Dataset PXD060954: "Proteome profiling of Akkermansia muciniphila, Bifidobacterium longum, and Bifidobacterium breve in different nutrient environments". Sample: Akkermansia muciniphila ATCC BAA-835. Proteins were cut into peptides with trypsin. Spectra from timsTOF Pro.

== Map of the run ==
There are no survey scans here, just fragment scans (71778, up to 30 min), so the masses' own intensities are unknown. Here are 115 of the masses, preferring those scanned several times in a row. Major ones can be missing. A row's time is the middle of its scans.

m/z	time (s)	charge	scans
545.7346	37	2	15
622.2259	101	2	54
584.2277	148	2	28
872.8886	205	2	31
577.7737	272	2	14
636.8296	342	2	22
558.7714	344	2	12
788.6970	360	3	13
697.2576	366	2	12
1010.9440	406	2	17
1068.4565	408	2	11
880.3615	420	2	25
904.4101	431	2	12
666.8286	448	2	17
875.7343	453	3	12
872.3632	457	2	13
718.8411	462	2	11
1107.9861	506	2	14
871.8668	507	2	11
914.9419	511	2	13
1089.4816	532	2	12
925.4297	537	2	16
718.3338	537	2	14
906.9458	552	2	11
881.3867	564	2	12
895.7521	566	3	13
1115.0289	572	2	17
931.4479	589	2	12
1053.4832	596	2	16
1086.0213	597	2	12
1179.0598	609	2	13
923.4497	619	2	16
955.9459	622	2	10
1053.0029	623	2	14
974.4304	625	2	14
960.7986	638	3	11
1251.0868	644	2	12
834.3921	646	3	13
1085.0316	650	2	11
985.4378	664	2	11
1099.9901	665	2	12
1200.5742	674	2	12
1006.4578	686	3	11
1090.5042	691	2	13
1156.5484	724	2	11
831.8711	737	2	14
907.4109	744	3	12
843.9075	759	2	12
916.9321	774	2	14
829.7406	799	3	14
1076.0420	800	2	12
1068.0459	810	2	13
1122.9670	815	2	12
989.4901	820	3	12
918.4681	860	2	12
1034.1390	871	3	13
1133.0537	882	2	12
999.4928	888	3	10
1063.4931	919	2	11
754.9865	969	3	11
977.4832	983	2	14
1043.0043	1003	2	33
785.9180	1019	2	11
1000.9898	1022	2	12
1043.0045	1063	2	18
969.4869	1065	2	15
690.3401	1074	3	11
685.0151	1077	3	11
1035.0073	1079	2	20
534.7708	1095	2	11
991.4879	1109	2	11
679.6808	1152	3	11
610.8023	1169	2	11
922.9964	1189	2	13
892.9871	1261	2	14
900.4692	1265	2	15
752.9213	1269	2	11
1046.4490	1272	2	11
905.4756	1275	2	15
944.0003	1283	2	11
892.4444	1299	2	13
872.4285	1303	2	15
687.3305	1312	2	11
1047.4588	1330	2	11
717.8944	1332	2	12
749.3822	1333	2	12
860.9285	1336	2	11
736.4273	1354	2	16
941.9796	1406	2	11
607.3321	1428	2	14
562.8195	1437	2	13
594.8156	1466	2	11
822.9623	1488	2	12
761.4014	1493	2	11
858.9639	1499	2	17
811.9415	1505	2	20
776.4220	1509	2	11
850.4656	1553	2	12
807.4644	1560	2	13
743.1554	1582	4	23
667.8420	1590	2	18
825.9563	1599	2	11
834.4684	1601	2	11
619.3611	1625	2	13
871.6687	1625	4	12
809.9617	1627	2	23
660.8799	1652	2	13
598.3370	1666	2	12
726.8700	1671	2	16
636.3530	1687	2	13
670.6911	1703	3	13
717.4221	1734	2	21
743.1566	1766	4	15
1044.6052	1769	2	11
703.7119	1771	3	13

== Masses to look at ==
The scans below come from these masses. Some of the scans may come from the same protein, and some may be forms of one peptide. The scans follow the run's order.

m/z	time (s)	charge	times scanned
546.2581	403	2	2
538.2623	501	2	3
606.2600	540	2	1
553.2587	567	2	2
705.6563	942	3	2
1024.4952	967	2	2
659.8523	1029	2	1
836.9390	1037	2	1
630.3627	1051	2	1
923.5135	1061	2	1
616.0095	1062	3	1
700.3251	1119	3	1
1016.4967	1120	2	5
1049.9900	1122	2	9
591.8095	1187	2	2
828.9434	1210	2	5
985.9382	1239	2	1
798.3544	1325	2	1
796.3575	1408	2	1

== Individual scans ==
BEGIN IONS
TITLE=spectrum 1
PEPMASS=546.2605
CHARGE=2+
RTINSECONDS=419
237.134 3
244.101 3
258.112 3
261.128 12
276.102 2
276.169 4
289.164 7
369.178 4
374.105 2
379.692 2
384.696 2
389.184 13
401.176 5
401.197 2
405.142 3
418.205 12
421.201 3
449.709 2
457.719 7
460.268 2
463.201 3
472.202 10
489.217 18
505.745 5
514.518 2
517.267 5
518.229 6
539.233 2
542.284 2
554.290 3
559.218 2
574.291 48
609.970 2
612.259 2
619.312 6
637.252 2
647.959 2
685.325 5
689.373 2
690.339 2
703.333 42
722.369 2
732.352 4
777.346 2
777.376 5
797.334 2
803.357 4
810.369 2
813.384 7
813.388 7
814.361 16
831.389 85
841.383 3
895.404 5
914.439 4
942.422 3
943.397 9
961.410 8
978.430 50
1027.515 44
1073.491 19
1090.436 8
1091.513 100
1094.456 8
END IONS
Fragment matches: y2 +NR = 289.164 | y3 +E = 418.205 | y4 +V = 517.267 | y5 +G = 574.291 | y6 +E = 703.333 | y7 +Q = 831.389 | y8 +M(ox) = 978.430 | b2 +IM(ox) = 261.128 | b3 +Q = 389.184 | b4 +E = 518.229 | b7 +GVE = 803.357 | y3-NH3 = 401.176 | y6-H2O = 685.325 | y7-H2O = 813.384 | y7-NH3 = 814.361 | y8-NH3 = 961.410 | parent = 1091.513 | internal M(ox)Q = 276.102 | internal M(ox)QE = 405.142
Shortlist:
- IM(ox)QEGVENR (confidence 99%)

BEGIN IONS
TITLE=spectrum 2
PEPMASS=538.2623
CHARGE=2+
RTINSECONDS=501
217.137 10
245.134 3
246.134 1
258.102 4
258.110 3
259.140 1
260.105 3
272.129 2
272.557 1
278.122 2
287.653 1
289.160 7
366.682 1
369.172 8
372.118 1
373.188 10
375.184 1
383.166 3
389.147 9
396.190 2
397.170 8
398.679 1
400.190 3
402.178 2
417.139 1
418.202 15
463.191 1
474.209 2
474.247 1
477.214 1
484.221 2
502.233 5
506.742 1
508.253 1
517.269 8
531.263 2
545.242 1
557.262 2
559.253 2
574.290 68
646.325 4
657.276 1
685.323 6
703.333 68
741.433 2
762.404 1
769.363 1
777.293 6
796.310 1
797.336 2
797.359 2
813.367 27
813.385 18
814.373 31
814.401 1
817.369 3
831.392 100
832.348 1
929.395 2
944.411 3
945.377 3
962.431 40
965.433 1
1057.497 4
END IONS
Against scan 1, this peptide measures about 16.00 Da lighter. Recurring here: that scan's y2, y3, y4, y5, y6 and y7. Shifted by that mass: scan 1's b2 to 245.134, b3 to 373.188, b4 to 502.233, y8 to 962.431.
Fragment matches: y2 +NR = 289.160 | y3 +E = 418.202 | y4 +V = 517.269 | y4++ = 259.140 | y5 +G = 574.290 | y5++ = 287.653 | y6 +E = 703.333 | y7 +Q = 831.392 | y8 +M = 962.431 | b2 +IM = 245.134 | b3 +Q = 373.188 | b4 +E = 502.233 | b5 +G = 559.253 | y3-H2O = 400.190 | y5-NH3 = 557.262 | y6-H2O = 685.323 | y7-H2O = 813.385 | y7-NH3 = 814.373 | y8-H2O = 944.411 | b4-H2O = 484.221 | a2 = 217.137 | internal MQ = 260.105 | internal MQE = 389.147
Shortlist:
- IMQEGVENR (confidence 99%)

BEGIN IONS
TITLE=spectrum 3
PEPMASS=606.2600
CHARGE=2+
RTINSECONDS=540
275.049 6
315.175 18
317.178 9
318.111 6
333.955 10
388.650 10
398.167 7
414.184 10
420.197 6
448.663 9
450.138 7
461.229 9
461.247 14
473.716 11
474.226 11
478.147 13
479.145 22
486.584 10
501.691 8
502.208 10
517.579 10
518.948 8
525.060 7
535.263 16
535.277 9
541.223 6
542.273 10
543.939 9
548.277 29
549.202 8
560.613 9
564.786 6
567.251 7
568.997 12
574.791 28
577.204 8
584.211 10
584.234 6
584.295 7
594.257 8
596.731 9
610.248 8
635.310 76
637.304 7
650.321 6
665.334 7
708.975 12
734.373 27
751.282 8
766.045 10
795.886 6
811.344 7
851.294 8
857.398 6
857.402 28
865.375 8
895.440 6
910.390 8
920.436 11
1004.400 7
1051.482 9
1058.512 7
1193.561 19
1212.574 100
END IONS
Fragment matches: y5 = 461.247 | y6 +S = 548.277 | y7 +S = 635.310 | y8 +V = 734.373 | y10 +DA = 920.436 | y11 +M = 1051.482 | b4 = 478.147 | b5 +V = 577.204 | b7 +SS = 751.282 | internal MDA = 318.111
Shortlist:
- C(cam)MDAVSSAAGSR (confidence 99%)

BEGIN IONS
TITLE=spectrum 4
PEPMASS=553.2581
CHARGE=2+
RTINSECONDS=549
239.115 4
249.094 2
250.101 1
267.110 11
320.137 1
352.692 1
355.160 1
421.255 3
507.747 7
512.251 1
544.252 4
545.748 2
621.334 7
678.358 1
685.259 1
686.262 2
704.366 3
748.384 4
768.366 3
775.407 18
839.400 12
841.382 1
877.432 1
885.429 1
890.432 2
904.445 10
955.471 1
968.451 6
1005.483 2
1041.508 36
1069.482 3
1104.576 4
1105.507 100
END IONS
Fragment matches: y3 +FVR = 421.255 | y5 +AE = 621.334 | y6 +M(ox) = 768.366 | y7 +A = 839.400 | y8 +E = 968.451 | b2 +HE = 267.110 | b6 = 685.259 | y6-CH4SO = 704.366 | y7-CH4SO = 775.407 | y8-CH4SO = 904.445 | b2-H2O = 249.094 | b3-H2O = 320.137 | a2 = 239.115 | parent-H2O++ = 544.252 | parent = 1105.507
Shortlist:
- HEAM(ox)AEFVR (confidence 98%)

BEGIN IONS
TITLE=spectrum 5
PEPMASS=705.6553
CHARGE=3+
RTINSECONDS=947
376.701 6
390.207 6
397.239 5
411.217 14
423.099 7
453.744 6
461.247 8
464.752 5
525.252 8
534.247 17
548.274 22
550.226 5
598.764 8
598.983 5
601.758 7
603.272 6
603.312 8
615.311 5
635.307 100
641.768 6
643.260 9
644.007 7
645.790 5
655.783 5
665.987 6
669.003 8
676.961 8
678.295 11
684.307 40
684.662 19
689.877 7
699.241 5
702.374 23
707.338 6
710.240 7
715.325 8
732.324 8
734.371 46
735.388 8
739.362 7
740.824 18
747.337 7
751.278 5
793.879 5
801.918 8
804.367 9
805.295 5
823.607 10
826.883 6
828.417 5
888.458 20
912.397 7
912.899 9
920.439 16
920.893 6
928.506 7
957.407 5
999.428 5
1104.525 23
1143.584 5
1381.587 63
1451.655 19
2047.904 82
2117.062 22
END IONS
Relative to scan 3, this peptide measures about 903.44 Da heavier. The peaks in common include scan 3's y5, y6, y7, y8 and y10. Moved by the same mass: scan 3's b4 to 1381.587 (b11 here).
Fragment matches: y4 = 390.207 | y5 +A = 461.247 | y6 +S = 548.274 | y7 +S = 635.307 | y8 +V = 734.371 | y10 +DA = 920.439 | y11++ +M(ox) = 534.247 | y17++ = 912.397 | b5 = 603.312 | b6 +V = 702.374 | b7 +W = 888.458 | b10++ +C(cam)M(ox)D = 655.783 | b11 +A = 1381.587 | b12++ +V = 740.824 | b12-NH3++ = 732.324 | internal C(cam)M(ox)D = 423.099 | y17++ M+1 = 912.899
Shortlist:
- KYPDVVWC(cam)M(ox)DAVSSAAGSR (confidence 99%)

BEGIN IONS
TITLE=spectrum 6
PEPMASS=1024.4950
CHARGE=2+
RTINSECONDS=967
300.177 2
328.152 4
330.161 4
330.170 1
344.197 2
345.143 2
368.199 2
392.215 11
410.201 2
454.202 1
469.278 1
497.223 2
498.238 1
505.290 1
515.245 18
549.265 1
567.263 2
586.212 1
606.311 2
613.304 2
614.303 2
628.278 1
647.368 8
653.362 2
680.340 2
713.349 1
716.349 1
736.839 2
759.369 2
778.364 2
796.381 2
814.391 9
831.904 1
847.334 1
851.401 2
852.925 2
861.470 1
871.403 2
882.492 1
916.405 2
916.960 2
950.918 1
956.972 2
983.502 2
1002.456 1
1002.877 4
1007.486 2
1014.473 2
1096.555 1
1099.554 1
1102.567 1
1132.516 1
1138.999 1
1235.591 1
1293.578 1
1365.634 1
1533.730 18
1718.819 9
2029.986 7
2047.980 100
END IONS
Fragment matches: y4 = 392.215 | y5 +L = 505.290 | y7 +AA = 647.368 | y9 +VD = 861.470 | y15 = 1533.730 | y17 +GQ = 1718.819 | b3 +SEL = 330.170 | b5 +GQ = 515.245 | b7 +PT = 713.349 | b8 +T = 814.391 | y17-NH3++ = 851.401 | b8-H2O = 796.381 | parent = 2047.980 | internal TPE = 328.152
Shortlist:
- SELGQPTTPEM(ox)VDAALSTGK (confidence 90%)

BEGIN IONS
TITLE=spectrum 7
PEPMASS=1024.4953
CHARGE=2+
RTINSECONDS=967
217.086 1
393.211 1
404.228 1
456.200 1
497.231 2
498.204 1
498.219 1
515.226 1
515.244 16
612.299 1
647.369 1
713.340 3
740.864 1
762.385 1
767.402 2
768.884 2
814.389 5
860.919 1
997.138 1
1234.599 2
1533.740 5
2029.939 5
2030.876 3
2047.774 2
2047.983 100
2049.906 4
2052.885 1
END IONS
The same precursor as scan 6 and at about the same time. Recurring here: that scan's b5, b7, b8, y7 and y15.
Fragment matches: y7 = 647.369 | y8 +D = 762.385 | y12 = 1234.599 | y15 +PTT = 1533.740 | b2 +SE = 217.086 | b5 +LGQ = 515.244 | b6 +P = 612.299 | b7 +T = 713.340 | b8 +T = 814.389 | b5-H2O = 497.231 | b5-NH3 = 498.219 | parent = 2047.983
Shortlist:
- SELGQPTTPEM(ox)VDAALSTGK (confidence 90%)

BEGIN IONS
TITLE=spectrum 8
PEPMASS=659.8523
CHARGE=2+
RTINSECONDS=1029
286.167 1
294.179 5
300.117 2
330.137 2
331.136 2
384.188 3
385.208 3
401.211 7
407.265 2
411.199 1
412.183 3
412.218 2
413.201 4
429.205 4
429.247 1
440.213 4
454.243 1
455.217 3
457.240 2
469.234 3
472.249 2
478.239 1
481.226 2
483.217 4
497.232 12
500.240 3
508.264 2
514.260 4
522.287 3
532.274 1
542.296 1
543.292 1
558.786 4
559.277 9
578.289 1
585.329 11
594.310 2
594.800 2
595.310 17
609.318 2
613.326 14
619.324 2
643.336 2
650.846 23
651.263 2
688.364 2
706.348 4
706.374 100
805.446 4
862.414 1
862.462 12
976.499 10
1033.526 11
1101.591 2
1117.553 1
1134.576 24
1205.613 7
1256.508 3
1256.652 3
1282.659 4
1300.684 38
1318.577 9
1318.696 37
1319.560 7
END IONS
Fragment matches: y2 +FK = 294.179 | y3 +I = 407.265 | y4 +D = 522.287 | y5 +S = 609.318 | y6 +P = 706.374 | y7 +V = 805.446 | y8 +G = 862.462 | y9 +N = 976.499 | y10 +G = 1033.526 | y11 +T = 1134.576 | y12 +A = 1205.613 | b5 = 457.240 | b6 +G = 514.260 | b7 +V = 613.326 | y6-H2O = 688.364 | y10-H2O++ = 508.264 | y11-NH3 = 1117.553 | y11-H2O++ = 558.786 | y11-NH3++ = 559.277 | y12-H2O++ = 594.310 | y12-NH3++ = 594.800 | b5-NH3 = 440.213 | b6-NH3 = 497.232 | b7-H2O = 595.310 | a5 = 429.247 | a7 = 585.329 | parent-H2O++ = 650.846 | parent = 1318.696 | internal PSD = 300.117 | internal TGNG = 330.137 | internal PSDI = 413.201
Shortlist:
- IATGNGVPSDIFK (confidence 99%)

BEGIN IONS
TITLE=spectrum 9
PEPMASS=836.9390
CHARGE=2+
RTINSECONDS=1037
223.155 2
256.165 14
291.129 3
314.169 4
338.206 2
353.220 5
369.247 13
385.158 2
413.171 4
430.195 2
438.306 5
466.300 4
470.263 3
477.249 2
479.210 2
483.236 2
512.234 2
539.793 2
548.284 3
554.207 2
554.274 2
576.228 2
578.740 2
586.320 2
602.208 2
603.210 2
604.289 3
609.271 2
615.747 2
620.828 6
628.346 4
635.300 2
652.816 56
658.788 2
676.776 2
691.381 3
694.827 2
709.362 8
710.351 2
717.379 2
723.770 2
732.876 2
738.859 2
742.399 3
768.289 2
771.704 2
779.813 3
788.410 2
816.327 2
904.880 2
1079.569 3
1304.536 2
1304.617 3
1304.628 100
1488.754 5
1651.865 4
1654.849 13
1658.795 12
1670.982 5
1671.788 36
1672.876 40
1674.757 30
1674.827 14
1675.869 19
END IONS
Fragment matches: y11++ = 604.289 | y12 +P = 1304.628 | y12++ = 652.816 | y13++ +L = 709.362 | y14 +A = 1488.754 | b3 +ALA = 256.165 | b4 +L = 369.247 | b5 +P = 466.300 | a5 = 438.306 | parent = 1672.876
Shortlist:
- ALALPPGM(ox)AVC(cam)TLSQK (confidence 90%)

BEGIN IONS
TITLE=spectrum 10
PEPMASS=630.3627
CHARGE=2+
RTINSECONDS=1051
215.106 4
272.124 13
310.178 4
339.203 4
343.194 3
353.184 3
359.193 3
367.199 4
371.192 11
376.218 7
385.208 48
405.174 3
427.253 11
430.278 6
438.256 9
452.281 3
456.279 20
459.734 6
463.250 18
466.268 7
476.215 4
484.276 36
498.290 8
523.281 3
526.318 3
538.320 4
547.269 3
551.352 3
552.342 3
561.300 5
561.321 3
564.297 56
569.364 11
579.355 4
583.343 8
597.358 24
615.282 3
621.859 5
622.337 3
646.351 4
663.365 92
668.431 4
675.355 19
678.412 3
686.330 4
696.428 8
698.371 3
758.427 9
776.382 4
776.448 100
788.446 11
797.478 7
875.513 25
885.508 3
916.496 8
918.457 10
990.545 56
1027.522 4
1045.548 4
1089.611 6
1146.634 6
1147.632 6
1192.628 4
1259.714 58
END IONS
Fragment matches: y3 +TQK = 376.218 | y4 +S = 463.250 | y5 +T = 564.297 | y6 +V = 663.365 | y7 +L = 776.448 | y8 +V = 875.513 | y9 +D = 990.545 | y10 +V = 1089.611 | y11 +G = 1146.634 | b4 = 385.208 | b5 +V = 484.276 | b6 +L = 597.358 | b7 +V = 696.428 | b8 +T = 797.478 | y3-NH3 = 359.193 | y5-NH3 = 547.269 | b4-H2O = 367.199 | b5-H2O = 466.268 | b7-H2O = 678.412 | a5 = 456.279 | a6 = 569.364 | a7 = 668.431 | parent = 1259.714 | internal GVD = 272.124 | internal GVDV = 371.192 | internal VDVL = 427.253 | y11 M+1 = 1147.632
Shortlist:
- LGVDVLVTSTQK (confidence 99%)

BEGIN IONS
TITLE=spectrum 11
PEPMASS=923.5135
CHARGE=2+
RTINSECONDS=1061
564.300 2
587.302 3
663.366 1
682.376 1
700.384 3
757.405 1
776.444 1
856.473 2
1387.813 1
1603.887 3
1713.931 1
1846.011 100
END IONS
Against scan 10, this peptide measures about 586.30 Da heavier. Recurring here: scan 10's y5, y6 and y7.
Fragment matches: y5 = 564.300 | y6 +V = 663.366 | y7 +L = 776.444 | y13 = 1387.813 | y15 +TD = 1603.887 | b5 = 587.302 | b6 +L = 700.384 | b7 +G = 757.405 | b8 +V = 856.473 | b6-H2O = 682.376 | parent = 1846.011
Shortlist:
- IETDKLGVDVLVTSTQK (confidence 99%)

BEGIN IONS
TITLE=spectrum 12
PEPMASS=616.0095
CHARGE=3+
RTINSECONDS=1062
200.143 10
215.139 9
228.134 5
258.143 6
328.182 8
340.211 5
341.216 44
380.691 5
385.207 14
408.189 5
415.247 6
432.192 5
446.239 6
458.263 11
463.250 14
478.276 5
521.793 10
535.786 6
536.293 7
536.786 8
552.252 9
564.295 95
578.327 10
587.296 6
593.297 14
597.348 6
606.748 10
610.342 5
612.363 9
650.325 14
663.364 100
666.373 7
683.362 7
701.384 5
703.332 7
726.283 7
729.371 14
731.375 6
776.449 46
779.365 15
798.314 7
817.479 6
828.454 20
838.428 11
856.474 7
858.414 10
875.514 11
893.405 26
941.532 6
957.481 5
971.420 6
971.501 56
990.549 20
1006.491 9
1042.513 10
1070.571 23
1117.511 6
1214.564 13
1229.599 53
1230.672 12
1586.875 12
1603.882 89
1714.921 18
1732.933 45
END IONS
The same neutral mass as scan 11, at another charge and at about the same time. The peaks in common include scan 11's b5, b8, y5, y6, y7 and y15.
Fragment matches: y4 = 463.250 | y5 +T = 564.295 | y6 +V = 663.364 | y7 +L = 776.449 | y8 +V = 875.514 | y9 +D = 990.549 | y15 = 1603.882 | y16 +E = 1732.933 | b5 = 587.296 | b8 +LGV = 856.474 | b9 +D = 971.501 | b10 +V = 1070.571 | b10++ = 535.786 | y2-NH3 = 258.143 | y15-NH3 = 1586.875 | y16-H2O = 1714.921 | b6-NH3 = 683.362 | a2 = 215.139 | parent-NH3+++ = 610.342 | internal LGVD = 385.207 | internal TDKL = 458.263 | b10++ M+1 = 536.293
Shortlist:
- IETDKLGVDVLVTSTQK (confidence 99%)

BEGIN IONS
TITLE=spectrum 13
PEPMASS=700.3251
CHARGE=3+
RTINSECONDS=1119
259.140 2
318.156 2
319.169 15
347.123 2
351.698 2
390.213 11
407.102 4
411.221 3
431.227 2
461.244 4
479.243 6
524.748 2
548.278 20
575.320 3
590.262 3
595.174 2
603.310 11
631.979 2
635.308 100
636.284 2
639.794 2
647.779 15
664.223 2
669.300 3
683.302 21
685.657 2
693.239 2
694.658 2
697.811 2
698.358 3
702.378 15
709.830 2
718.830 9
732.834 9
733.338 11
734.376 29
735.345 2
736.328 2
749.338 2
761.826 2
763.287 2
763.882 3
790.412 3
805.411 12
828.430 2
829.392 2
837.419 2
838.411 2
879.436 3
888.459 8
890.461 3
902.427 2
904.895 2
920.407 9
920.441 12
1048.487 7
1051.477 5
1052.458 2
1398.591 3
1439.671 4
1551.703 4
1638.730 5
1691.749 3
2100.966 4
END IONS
Against scan 5, the neutral mass is about 15.99 Da lighter. Shared peaks include that scan's b6, b7, y4, y5, y6, y7, y8 and y10. Shifted by that mass, divided by the ion's charge: that scan's b10++ to 647.779, b12++ to 732.834.
Fragment matches: y3 +GSR = 319.169 | y4 +A = 390.213 | y5 +A = 461.244 | y6 +S = 548.278 | y7 +S = 635.308 | y7++ = 318.156 | y8 +V = 734.376 | y9 +A = 805.411 | y10 +D = 920.441 | y11 +M = 1051.477 | b5 = 603.310 | b6 +V = 702.378 | b6++ = 351.698 | b7 +W = 888.459 | b8 +C(cam) = 1048.487 | b8++ = 524.748 | b9++ +M = 590.262 | b10++ +D = 647.779 | b11++ +A = 683.302 | b12++ +V = 732.834 | b13 +S = 1551.703 | b14 +S = 1638.730 | y10-H2O = 902.427 | b15-H2O = 1691.749 | a5 = 575.320 | parent-NH3+++ = 694.658 | internal C(cam)MD = 407.102 | internal PDVV = 411.221 | b12++ M+1 = 733.338
Shortlist:
- KYPDVVWC(cam)MDAVSSAAGSR (confidence 99%)

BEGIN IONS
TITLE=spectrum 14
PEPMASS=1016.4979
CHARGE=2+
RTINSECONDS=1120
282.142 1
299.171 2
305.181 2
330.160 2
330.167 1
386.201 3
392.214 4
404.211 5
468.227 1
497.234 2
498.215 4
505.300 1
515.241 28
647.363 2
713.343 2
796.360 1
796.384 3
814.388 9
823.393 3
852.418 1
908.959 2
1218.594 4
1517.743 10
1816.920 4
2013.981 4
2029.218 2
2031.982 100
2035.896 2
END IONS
Against scan 6, this peptide measures about 15.99 Da lighter. Shared peaks include scan 6's b3, b5, b7, b8, y4, y5 and y7. Moved by the same mass: scan 6's y15 to 1517.743.
Fragment matches: y3 +TGK = 305.181 | y4 +S = 392.214 | y5 +L = 505.300 | y7 +AA = 647.363 | y12 = 1218.594 | y15 +PTT = 1517.743 | y16++ +Q = 823.393 | b3 +SEL = 330.167 | b5 +GQ = 515.241 | b7 +PT = 713.343 | b8 +T = 814.388 | b5-H2O = 497.234 | b5-NH3 = 498.215 | b8-H2O = 796.384 | parent = 2031.982 | internal LGQ = 299.171
Shortlist:
- SELGQPTTPEMVDAALSTGK (confidence 90%)

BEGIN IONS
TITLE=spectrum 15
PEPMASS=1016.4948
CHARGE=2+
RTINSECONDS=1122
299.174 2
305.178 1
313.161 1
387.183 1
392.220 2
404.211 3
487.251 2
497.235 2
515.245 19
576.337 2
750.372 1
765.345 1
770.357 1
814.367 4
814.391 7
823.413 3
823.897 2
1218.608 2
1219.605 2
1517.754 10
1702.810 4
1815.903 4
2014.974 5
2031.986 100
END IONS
Same precursor as scan 14 and at about the same time. Shared peaks include scan 14's b5, b8, y3, y4, y12, y15 and y16++.
Fragment matches: y3 +TGK = 305.178 | y4 +S = 392.220 | y6 +AL = 576.337 | y12 = 1218.608 | y15 +PTT = 1517.754 | y16++ +Q = 823.413 | y17 +G = 1702.810 | y18 +L = 1815.903 | b4 = 387.183 | b5 +Q = 515.245 | b8 +PTT = 814.391 | y15-H2O++ = 750.372 | b5-H2O = 497.235 | a5 = 487.251 | parent = 2031.986 | y12 M+1 = 1219.605
Shortlist:
- SELGQPTTPEMVDAALSTGK (confidence 90%)

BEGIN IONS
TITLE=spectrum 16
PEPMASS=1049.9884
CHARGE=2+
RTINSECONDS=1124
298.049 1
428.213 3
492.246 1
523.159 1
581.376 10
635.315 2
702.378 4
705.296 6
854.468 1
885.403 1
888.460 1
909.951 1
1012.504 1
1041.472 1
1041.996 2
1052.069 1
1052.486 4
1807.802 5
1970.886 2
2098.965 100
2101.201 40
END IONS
The same neutral mass as scan 13, at another charge and at about the same time. Recurring here: that scan's b6, b7 and y7.
Fragment matches: y7 = 635.315 | y17 = 1807.802 | y18 +Y = 1970.886 | b6 = 702.378 | b7 +W = 888.460 | parent-NH3++ = 1041.472 | parent = 2098.965
Shortlist:
- KYPDVVWC(cam)MDAVSSAAGSR (confidence 90%)

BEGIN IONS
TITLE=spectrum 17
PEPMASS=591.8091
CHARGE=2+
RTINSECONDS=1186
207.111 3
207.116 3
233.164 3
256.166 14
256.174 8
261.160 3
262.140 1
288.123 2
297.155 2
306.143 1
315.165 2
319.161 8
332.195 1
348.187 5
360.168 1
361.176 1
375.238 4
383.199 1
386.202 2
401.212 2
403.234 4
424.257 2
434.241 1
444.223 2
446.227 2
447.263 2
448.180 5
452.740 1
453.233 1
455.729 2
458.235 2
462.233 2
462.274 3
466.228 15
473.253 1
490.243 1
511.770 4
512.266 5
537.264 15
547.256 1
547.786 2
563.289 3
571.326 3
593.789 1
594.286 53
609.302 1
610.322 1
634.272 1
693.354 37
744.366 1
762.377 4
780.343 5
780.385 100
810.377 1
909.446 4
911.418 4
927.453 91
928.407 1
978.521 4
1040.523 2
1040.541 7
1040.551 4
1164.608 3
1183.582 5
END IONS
Fragment matches: y2 +DK = 262.140 | y3 +G = 319.161 | y4 +F = 466.228 | y5 +A = 537.264 | y6 +G = 594.286 | y7 +V = 693.354 | y8 +S = 780.385 | y9 +F = 927.453 | y10 +I = 1040.541 | b3 +AAI = 256.166 | b4 +F = 403.234 | y8-H2O = 762.377 | y9-H2O = 909.446 | y10-H2O++ = 511.770 | b6-H2O = 571.326 | a4 = 375.238 | internal IF-CO = 233.164 | internal IF = 261.160 | internal SVGA = 315.165 | internal AIF = 332.195
Shortlist:
- AAIFSVGAFGDK (confidence 99%)

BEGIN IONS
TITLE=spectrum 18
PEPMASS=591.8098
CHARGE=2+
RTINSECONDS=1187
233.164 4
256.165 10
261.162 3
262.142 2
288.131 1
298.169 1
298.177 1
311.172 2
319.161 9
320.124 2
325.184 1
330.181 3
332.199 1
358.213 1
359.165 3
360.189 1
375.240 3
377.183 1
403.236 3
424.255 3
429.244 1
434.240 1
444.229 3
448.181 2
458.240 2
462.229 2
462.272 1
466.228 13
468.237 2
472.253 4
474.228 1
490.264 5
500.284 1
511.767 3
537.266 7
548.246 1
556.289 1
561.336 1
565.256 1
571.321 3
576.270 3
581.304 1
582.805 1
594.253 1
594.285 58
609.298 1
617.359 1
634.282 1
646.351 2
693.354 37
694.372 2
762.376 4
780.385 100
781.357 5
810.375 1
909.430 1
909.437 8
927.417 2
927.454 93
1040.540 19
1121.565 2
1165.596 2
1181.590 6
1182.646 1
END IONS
Same precursor as scan 17 and at about the same time. The peaks in common include that scan's y3, y4, y5, y6, y7, y8, y9 and y10.
Fragment matches: y2 +DK = 262.142 | y3 +G = 319.161 | y4 +F = 466.228 | y5 +A = 537.266 | y6 +G = 594.285 | y7 +V = 693.354 | y8 +S = 780.385 | y9 +F = 927.454 | y10 +I = 1040.540 | y11++ +A = 556.289 | b3 +AAI = 256.165 | b4 +F = 403.236 | b5 +S = 490.264 | b7 +VG = 646.351 | y6-H2O = 576.270 | y8-H2O = 762.376 | y9-H2O = 909.437 | y10-H2O++ = 511.767 | b5-H2O = 472.253 | b6-H2O = 571.321 | a4 = 375.240 | a5 = 462.272 | parent-H2O++ = 582.805 | internal FGD = 320.124
Shortlist:
- AAIFSVGAFGDK (confidence 99%)

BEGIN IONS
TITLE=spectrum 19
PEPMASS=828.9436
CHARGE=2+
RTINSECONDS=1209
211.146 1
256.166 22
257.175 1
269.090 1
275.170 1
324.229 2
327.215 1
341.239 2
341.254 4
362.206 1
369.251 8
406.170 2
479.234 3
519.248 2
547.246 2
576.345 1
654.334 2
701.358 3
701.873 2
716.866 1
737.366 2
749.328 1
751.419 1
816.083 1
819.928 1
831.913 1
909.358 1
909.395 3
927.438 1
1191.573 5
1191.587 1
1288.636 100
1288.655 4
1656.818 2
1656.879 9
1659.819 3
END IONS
Compared with scan 9, the neutral mass is about 15.99 Da lighter. The peaks in common include scan 9's b3 and b4. Shifted by that mass, divided by the ion's charge: that scan's y12 to 1288.636, y13++ to 701.358.
Fragment matches: y2 +QK = 275.170 | y3 +S = 362.206 | y5 +TL = 576.345 | y11 = 1191.587 | y12 +P = 1288.636 | y13++ +L = 701.358 | b3 +ALA = 256.166 | b4 +L = 369.251 | b8 = 751.419 | a4 = 341.254 | parent-H2O++ = 819.928 | parent = 1656.879 | internal LP = 211.146
Shortlist:
- ALALPPGMAVC(cam)TLSQK (confidence 90%)

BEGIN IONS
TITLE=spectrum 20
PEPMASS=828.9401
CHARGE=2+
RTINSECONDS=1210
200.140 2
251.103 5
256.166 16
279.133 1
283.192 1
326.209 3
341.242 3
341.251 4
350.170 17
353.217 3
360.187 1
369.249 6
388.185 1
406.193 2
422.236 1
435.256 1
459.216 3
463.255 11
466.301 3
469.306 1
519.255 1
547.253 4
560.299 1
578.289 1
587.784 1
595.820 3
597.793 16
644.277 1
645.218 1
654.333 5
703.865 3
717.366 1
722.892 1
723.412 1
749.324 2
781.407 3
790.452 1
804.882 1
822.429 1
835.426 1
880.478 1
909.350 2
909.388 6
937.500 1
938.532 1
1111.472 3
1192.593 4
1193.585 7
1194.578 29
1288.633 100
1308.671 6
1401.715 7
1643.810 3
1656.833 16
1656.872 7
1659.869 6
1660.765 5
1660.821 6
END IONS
Same precursor as scan 19 and at about the same time. Recurring here: scan 19's b3, b4 and y12.
Fragment matches: y7 = 835.426 | y9++ +MA = 519.255 | y12 +PPG = 1288.633 | y13 +L = 1401.715 | b3 +ALA = 256.166 | b4 +L = 369.249 | b5 +P = 466.301 | y11-NH3++ = 587.784 | a4 = 341.251 | parent = 1656.872
Shortlist:
- ALALPPGMAVC(cam)TLSQK (confidence 90%)
Apparently also in the isolation window: SYVLPC(cam)GVASALYEK (2+), giving b2 = 251.103 | b3 = 350.170 | b4 = 463.255 | y7 = 781.407 | y8 = 880.478 | y9 = 937.500 | y11 = 1194.578

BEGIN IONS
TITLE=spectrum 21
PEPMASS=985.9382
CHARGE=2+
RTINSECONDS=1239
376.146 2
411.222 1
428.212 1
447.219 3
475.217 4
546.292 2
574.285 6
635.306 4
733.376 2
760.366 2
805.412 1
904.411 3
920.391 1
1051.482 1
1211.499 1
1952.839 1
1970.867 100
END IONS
Compared with scan 13, this peptide measures about 128.09 Da lighter. Recurring here: that scan's y7, y9 and y11. Shifted by that mass: that scan's b5 to 475.217 (b4 here), b6 to 574.285 (b5 here), b7 to 760.366 (b6 here), b8 to 920.391 (b7 here).
Fragment matches: y7 = 635.306 | y9 +AV = 805.412 | y11 +MD = 1051.482 | y12 +C(cam) = 1211.499 | y17++ = 904.411 | b3 +YPD = 376.146 | b4 +V = 475.217 | b5 +V = 574.285 | b6 +W = 760.366 | b7 +C(cam) = 920.391 | a4 = 447.219 | a5 = 546.292 | parent = 1970.867
Shortlist:
- YPDVVWC(cam)MDAVSSAAGSR (confidence 90%)

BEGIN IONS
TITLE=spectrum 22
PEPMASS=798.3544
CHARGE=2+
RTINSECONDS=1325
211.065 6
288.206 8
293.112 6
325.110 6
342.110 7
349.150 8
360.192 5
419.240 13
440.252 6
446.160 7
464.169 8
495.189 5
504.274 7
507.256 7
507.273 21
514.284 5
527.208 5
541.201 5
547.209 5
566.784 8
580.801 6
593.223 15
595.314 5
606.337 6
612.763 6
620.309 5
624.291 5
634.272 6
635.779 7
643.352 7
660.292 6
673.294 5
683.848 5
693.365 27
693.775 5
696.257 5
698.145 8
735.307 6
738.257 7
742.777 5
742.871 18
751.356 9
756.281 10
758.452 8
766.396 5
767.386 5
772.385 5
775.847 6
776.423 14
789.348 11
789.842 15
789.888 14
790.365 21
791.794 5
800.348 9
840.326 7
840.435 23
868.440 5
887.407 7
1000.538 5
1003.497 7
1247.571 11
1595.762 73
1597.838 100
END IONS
Fragment matches: y3 +ANR = 360.192 | y4 +F = 507.273 | y5 +V = 606.337 | y6 +S = 693.365 | y7 +F = 840.435 | y8 +Y = 1003.497 | y9++ +E = 566.784 | y10 +D = 1247.571 | y10++ = 624.291 | b3 +SW(kyn)A = 349.150 | b4 +D = 464.169 | b5 +E = 593.223 | b6 +Y = 756.281 | b4-H2O = 446.160 | parent-H2O++ = 789.348 | parent-NH3++ = 789.842
Shortlist:
- SW(kyn)ADEYFSVFANR (confidence 85%)
- none of these (confidence 15%)

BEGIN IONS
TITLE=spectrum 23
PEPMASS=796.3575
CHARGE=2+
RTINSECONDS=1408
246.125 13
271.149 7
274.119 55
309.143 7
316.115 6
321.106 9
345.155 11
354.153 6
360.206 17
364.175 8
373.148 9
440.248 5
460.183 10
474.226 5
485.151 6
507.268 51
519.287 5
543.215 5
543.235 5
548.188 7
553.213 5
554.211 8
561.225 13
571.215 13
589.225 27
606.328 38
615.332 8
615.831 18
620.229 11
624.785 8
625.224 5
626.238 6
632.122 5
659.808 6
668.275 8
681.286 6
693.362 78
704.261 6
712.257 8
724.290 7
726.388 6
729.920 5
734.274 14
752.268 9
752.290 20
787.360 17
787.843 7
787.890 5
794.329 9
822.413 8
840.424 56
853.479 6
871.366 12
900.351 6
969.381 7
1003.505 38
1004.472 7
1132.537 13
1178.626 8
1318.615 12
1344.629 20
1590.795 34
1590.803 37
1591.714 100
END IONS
Relative to scan 22, this peptide measures about 3.99 Da lighter. The peaks in common include scan 22's y4, y5, y6, y7 and y8. Moved by the same mass: scan 22's b3 to 345.155, b4 to 460.183, b5 to 589.225, b6 to 752.290.
Fragment matches: y3 +ANR = 360.206 | y4 +F = 507.268 | y5 +V = 606.328 | y6 +S = 693.362 | y7 +F = 840.424 | y8 +Y = 1003.505 | y9 +E = 1132.537 | y11 +AD = 1318.615 | y11++ = 659.808 | b2 +SW = 274.119 | b3 +A = 345.155 | b4 +D = 460.183 | b5 +E = 589.225 | b6 +Y = 752.290 | y2-H2O = 271.149 | y7-H2O = 822.413 | b5-H2O = 571.215 | b6-H2O = 734.274 | a2 = 246.125 | a6 = 724.290 | parent-H2O++ = 787.360 | parent-NH3++ = 787.843 | parent = 1591.714 | internal ADE = 316.115 | internal WAD = 373.148
Shortlist:
- SWADEYFSVFANR (confidence 99%)

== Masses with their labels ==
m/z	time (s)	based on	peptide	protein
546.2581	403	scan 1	IM(ox)QEGVENR	Alanine--glyoxylate transaminase (B2UQ05)
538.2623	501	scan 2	IMQEGVENR	Alanine--glyoxylate transaminase (B2UQ05)
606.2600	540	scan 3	C(cam)MDAVSSAAGSR	Alanine--glyoxylate transaminase (B2UQ05)
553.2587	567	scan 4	HEAM(ox)AEFVR	Alanine--glyoxylate transaminase (B2UQ05)
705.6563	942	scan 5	KYPDVVWC(cam)M(ox)DAVSSAAGSR	Alanine--glyoxylate transaminase (B2UQ05)
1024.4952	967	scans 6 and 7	SELGQPTTPEM(ox)VDAALSTGK	Alanine--glyoxylate transaminase (B2UQ05)
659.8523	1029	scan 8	IATGNGVPSDIFK	Alanine--glyoxylate transaminase (B2UQ05)
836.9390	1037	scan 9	ALALPPGM(ox)AVC(cam)TLSQK	Alanine--glyoxylate transaminase (B2UQ05)
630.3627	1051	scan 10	LGVDVLVTSTQK	Alanine--glyoxylate transaminase (B2UQ05)
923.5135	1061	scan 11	IETDKLGVDVLVTSTQK	Alanine--glyoxylate transaminase (B2UQ05)
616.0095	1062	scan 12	IETDKLGVDVLVTSTQK	Alanine--glyoxylate transaminase (B2UQ05)
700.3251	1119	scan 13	KYPDVVWC(cam)MDAVSSAAGSR	Alanine--glyoxylate transaminase (B2UQ05)
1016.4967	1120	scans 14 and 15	SELGQPTTPEMVDAALSTGK	Alanine--glyoxylate transaminase (B2UQ05)
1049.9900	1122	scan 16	KYPDVVWC(cam)MDAVSSAAGSR	Alanine--glyoxylate transaminase (B2UQ05)
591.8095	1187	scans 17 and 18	AAIFSVGAFGDK	Alanine--glyoxylate transaminase (B2UQ05)
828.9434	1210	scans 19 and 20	ALALPPGMAVC(cam)TLSQK	Alanine--glyoxylate transaminase (B2UQ05)
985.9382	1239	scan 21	YPDVVWC(cam)MDAVSSAAGSR	Alanine--glyoxylate transaminase (B2UQ05)
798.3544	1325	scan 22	SW(kyn)ADEYFSVFANR	Alanine--glyoxylate transaminase (B2UQ05)
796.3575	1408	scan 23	SWADEYFSVFANR	Alanine--glyoxylate transaminase (B2UQ05)

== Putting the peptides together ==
- Scans 1, 2, 3, 4, 5, 6, 7, 8, 9, 10, 11, 12, 13, 14, 15, 16, 17, 18, 19, 20, 21, 22 and 23: 12 peptides of Alanine--glyoxylate transaminase (Amuc_0703, B2UQ05). These scans cover residues 77-88, 92-124, 152-203, 253-261 and 265-286 of its 357 residues.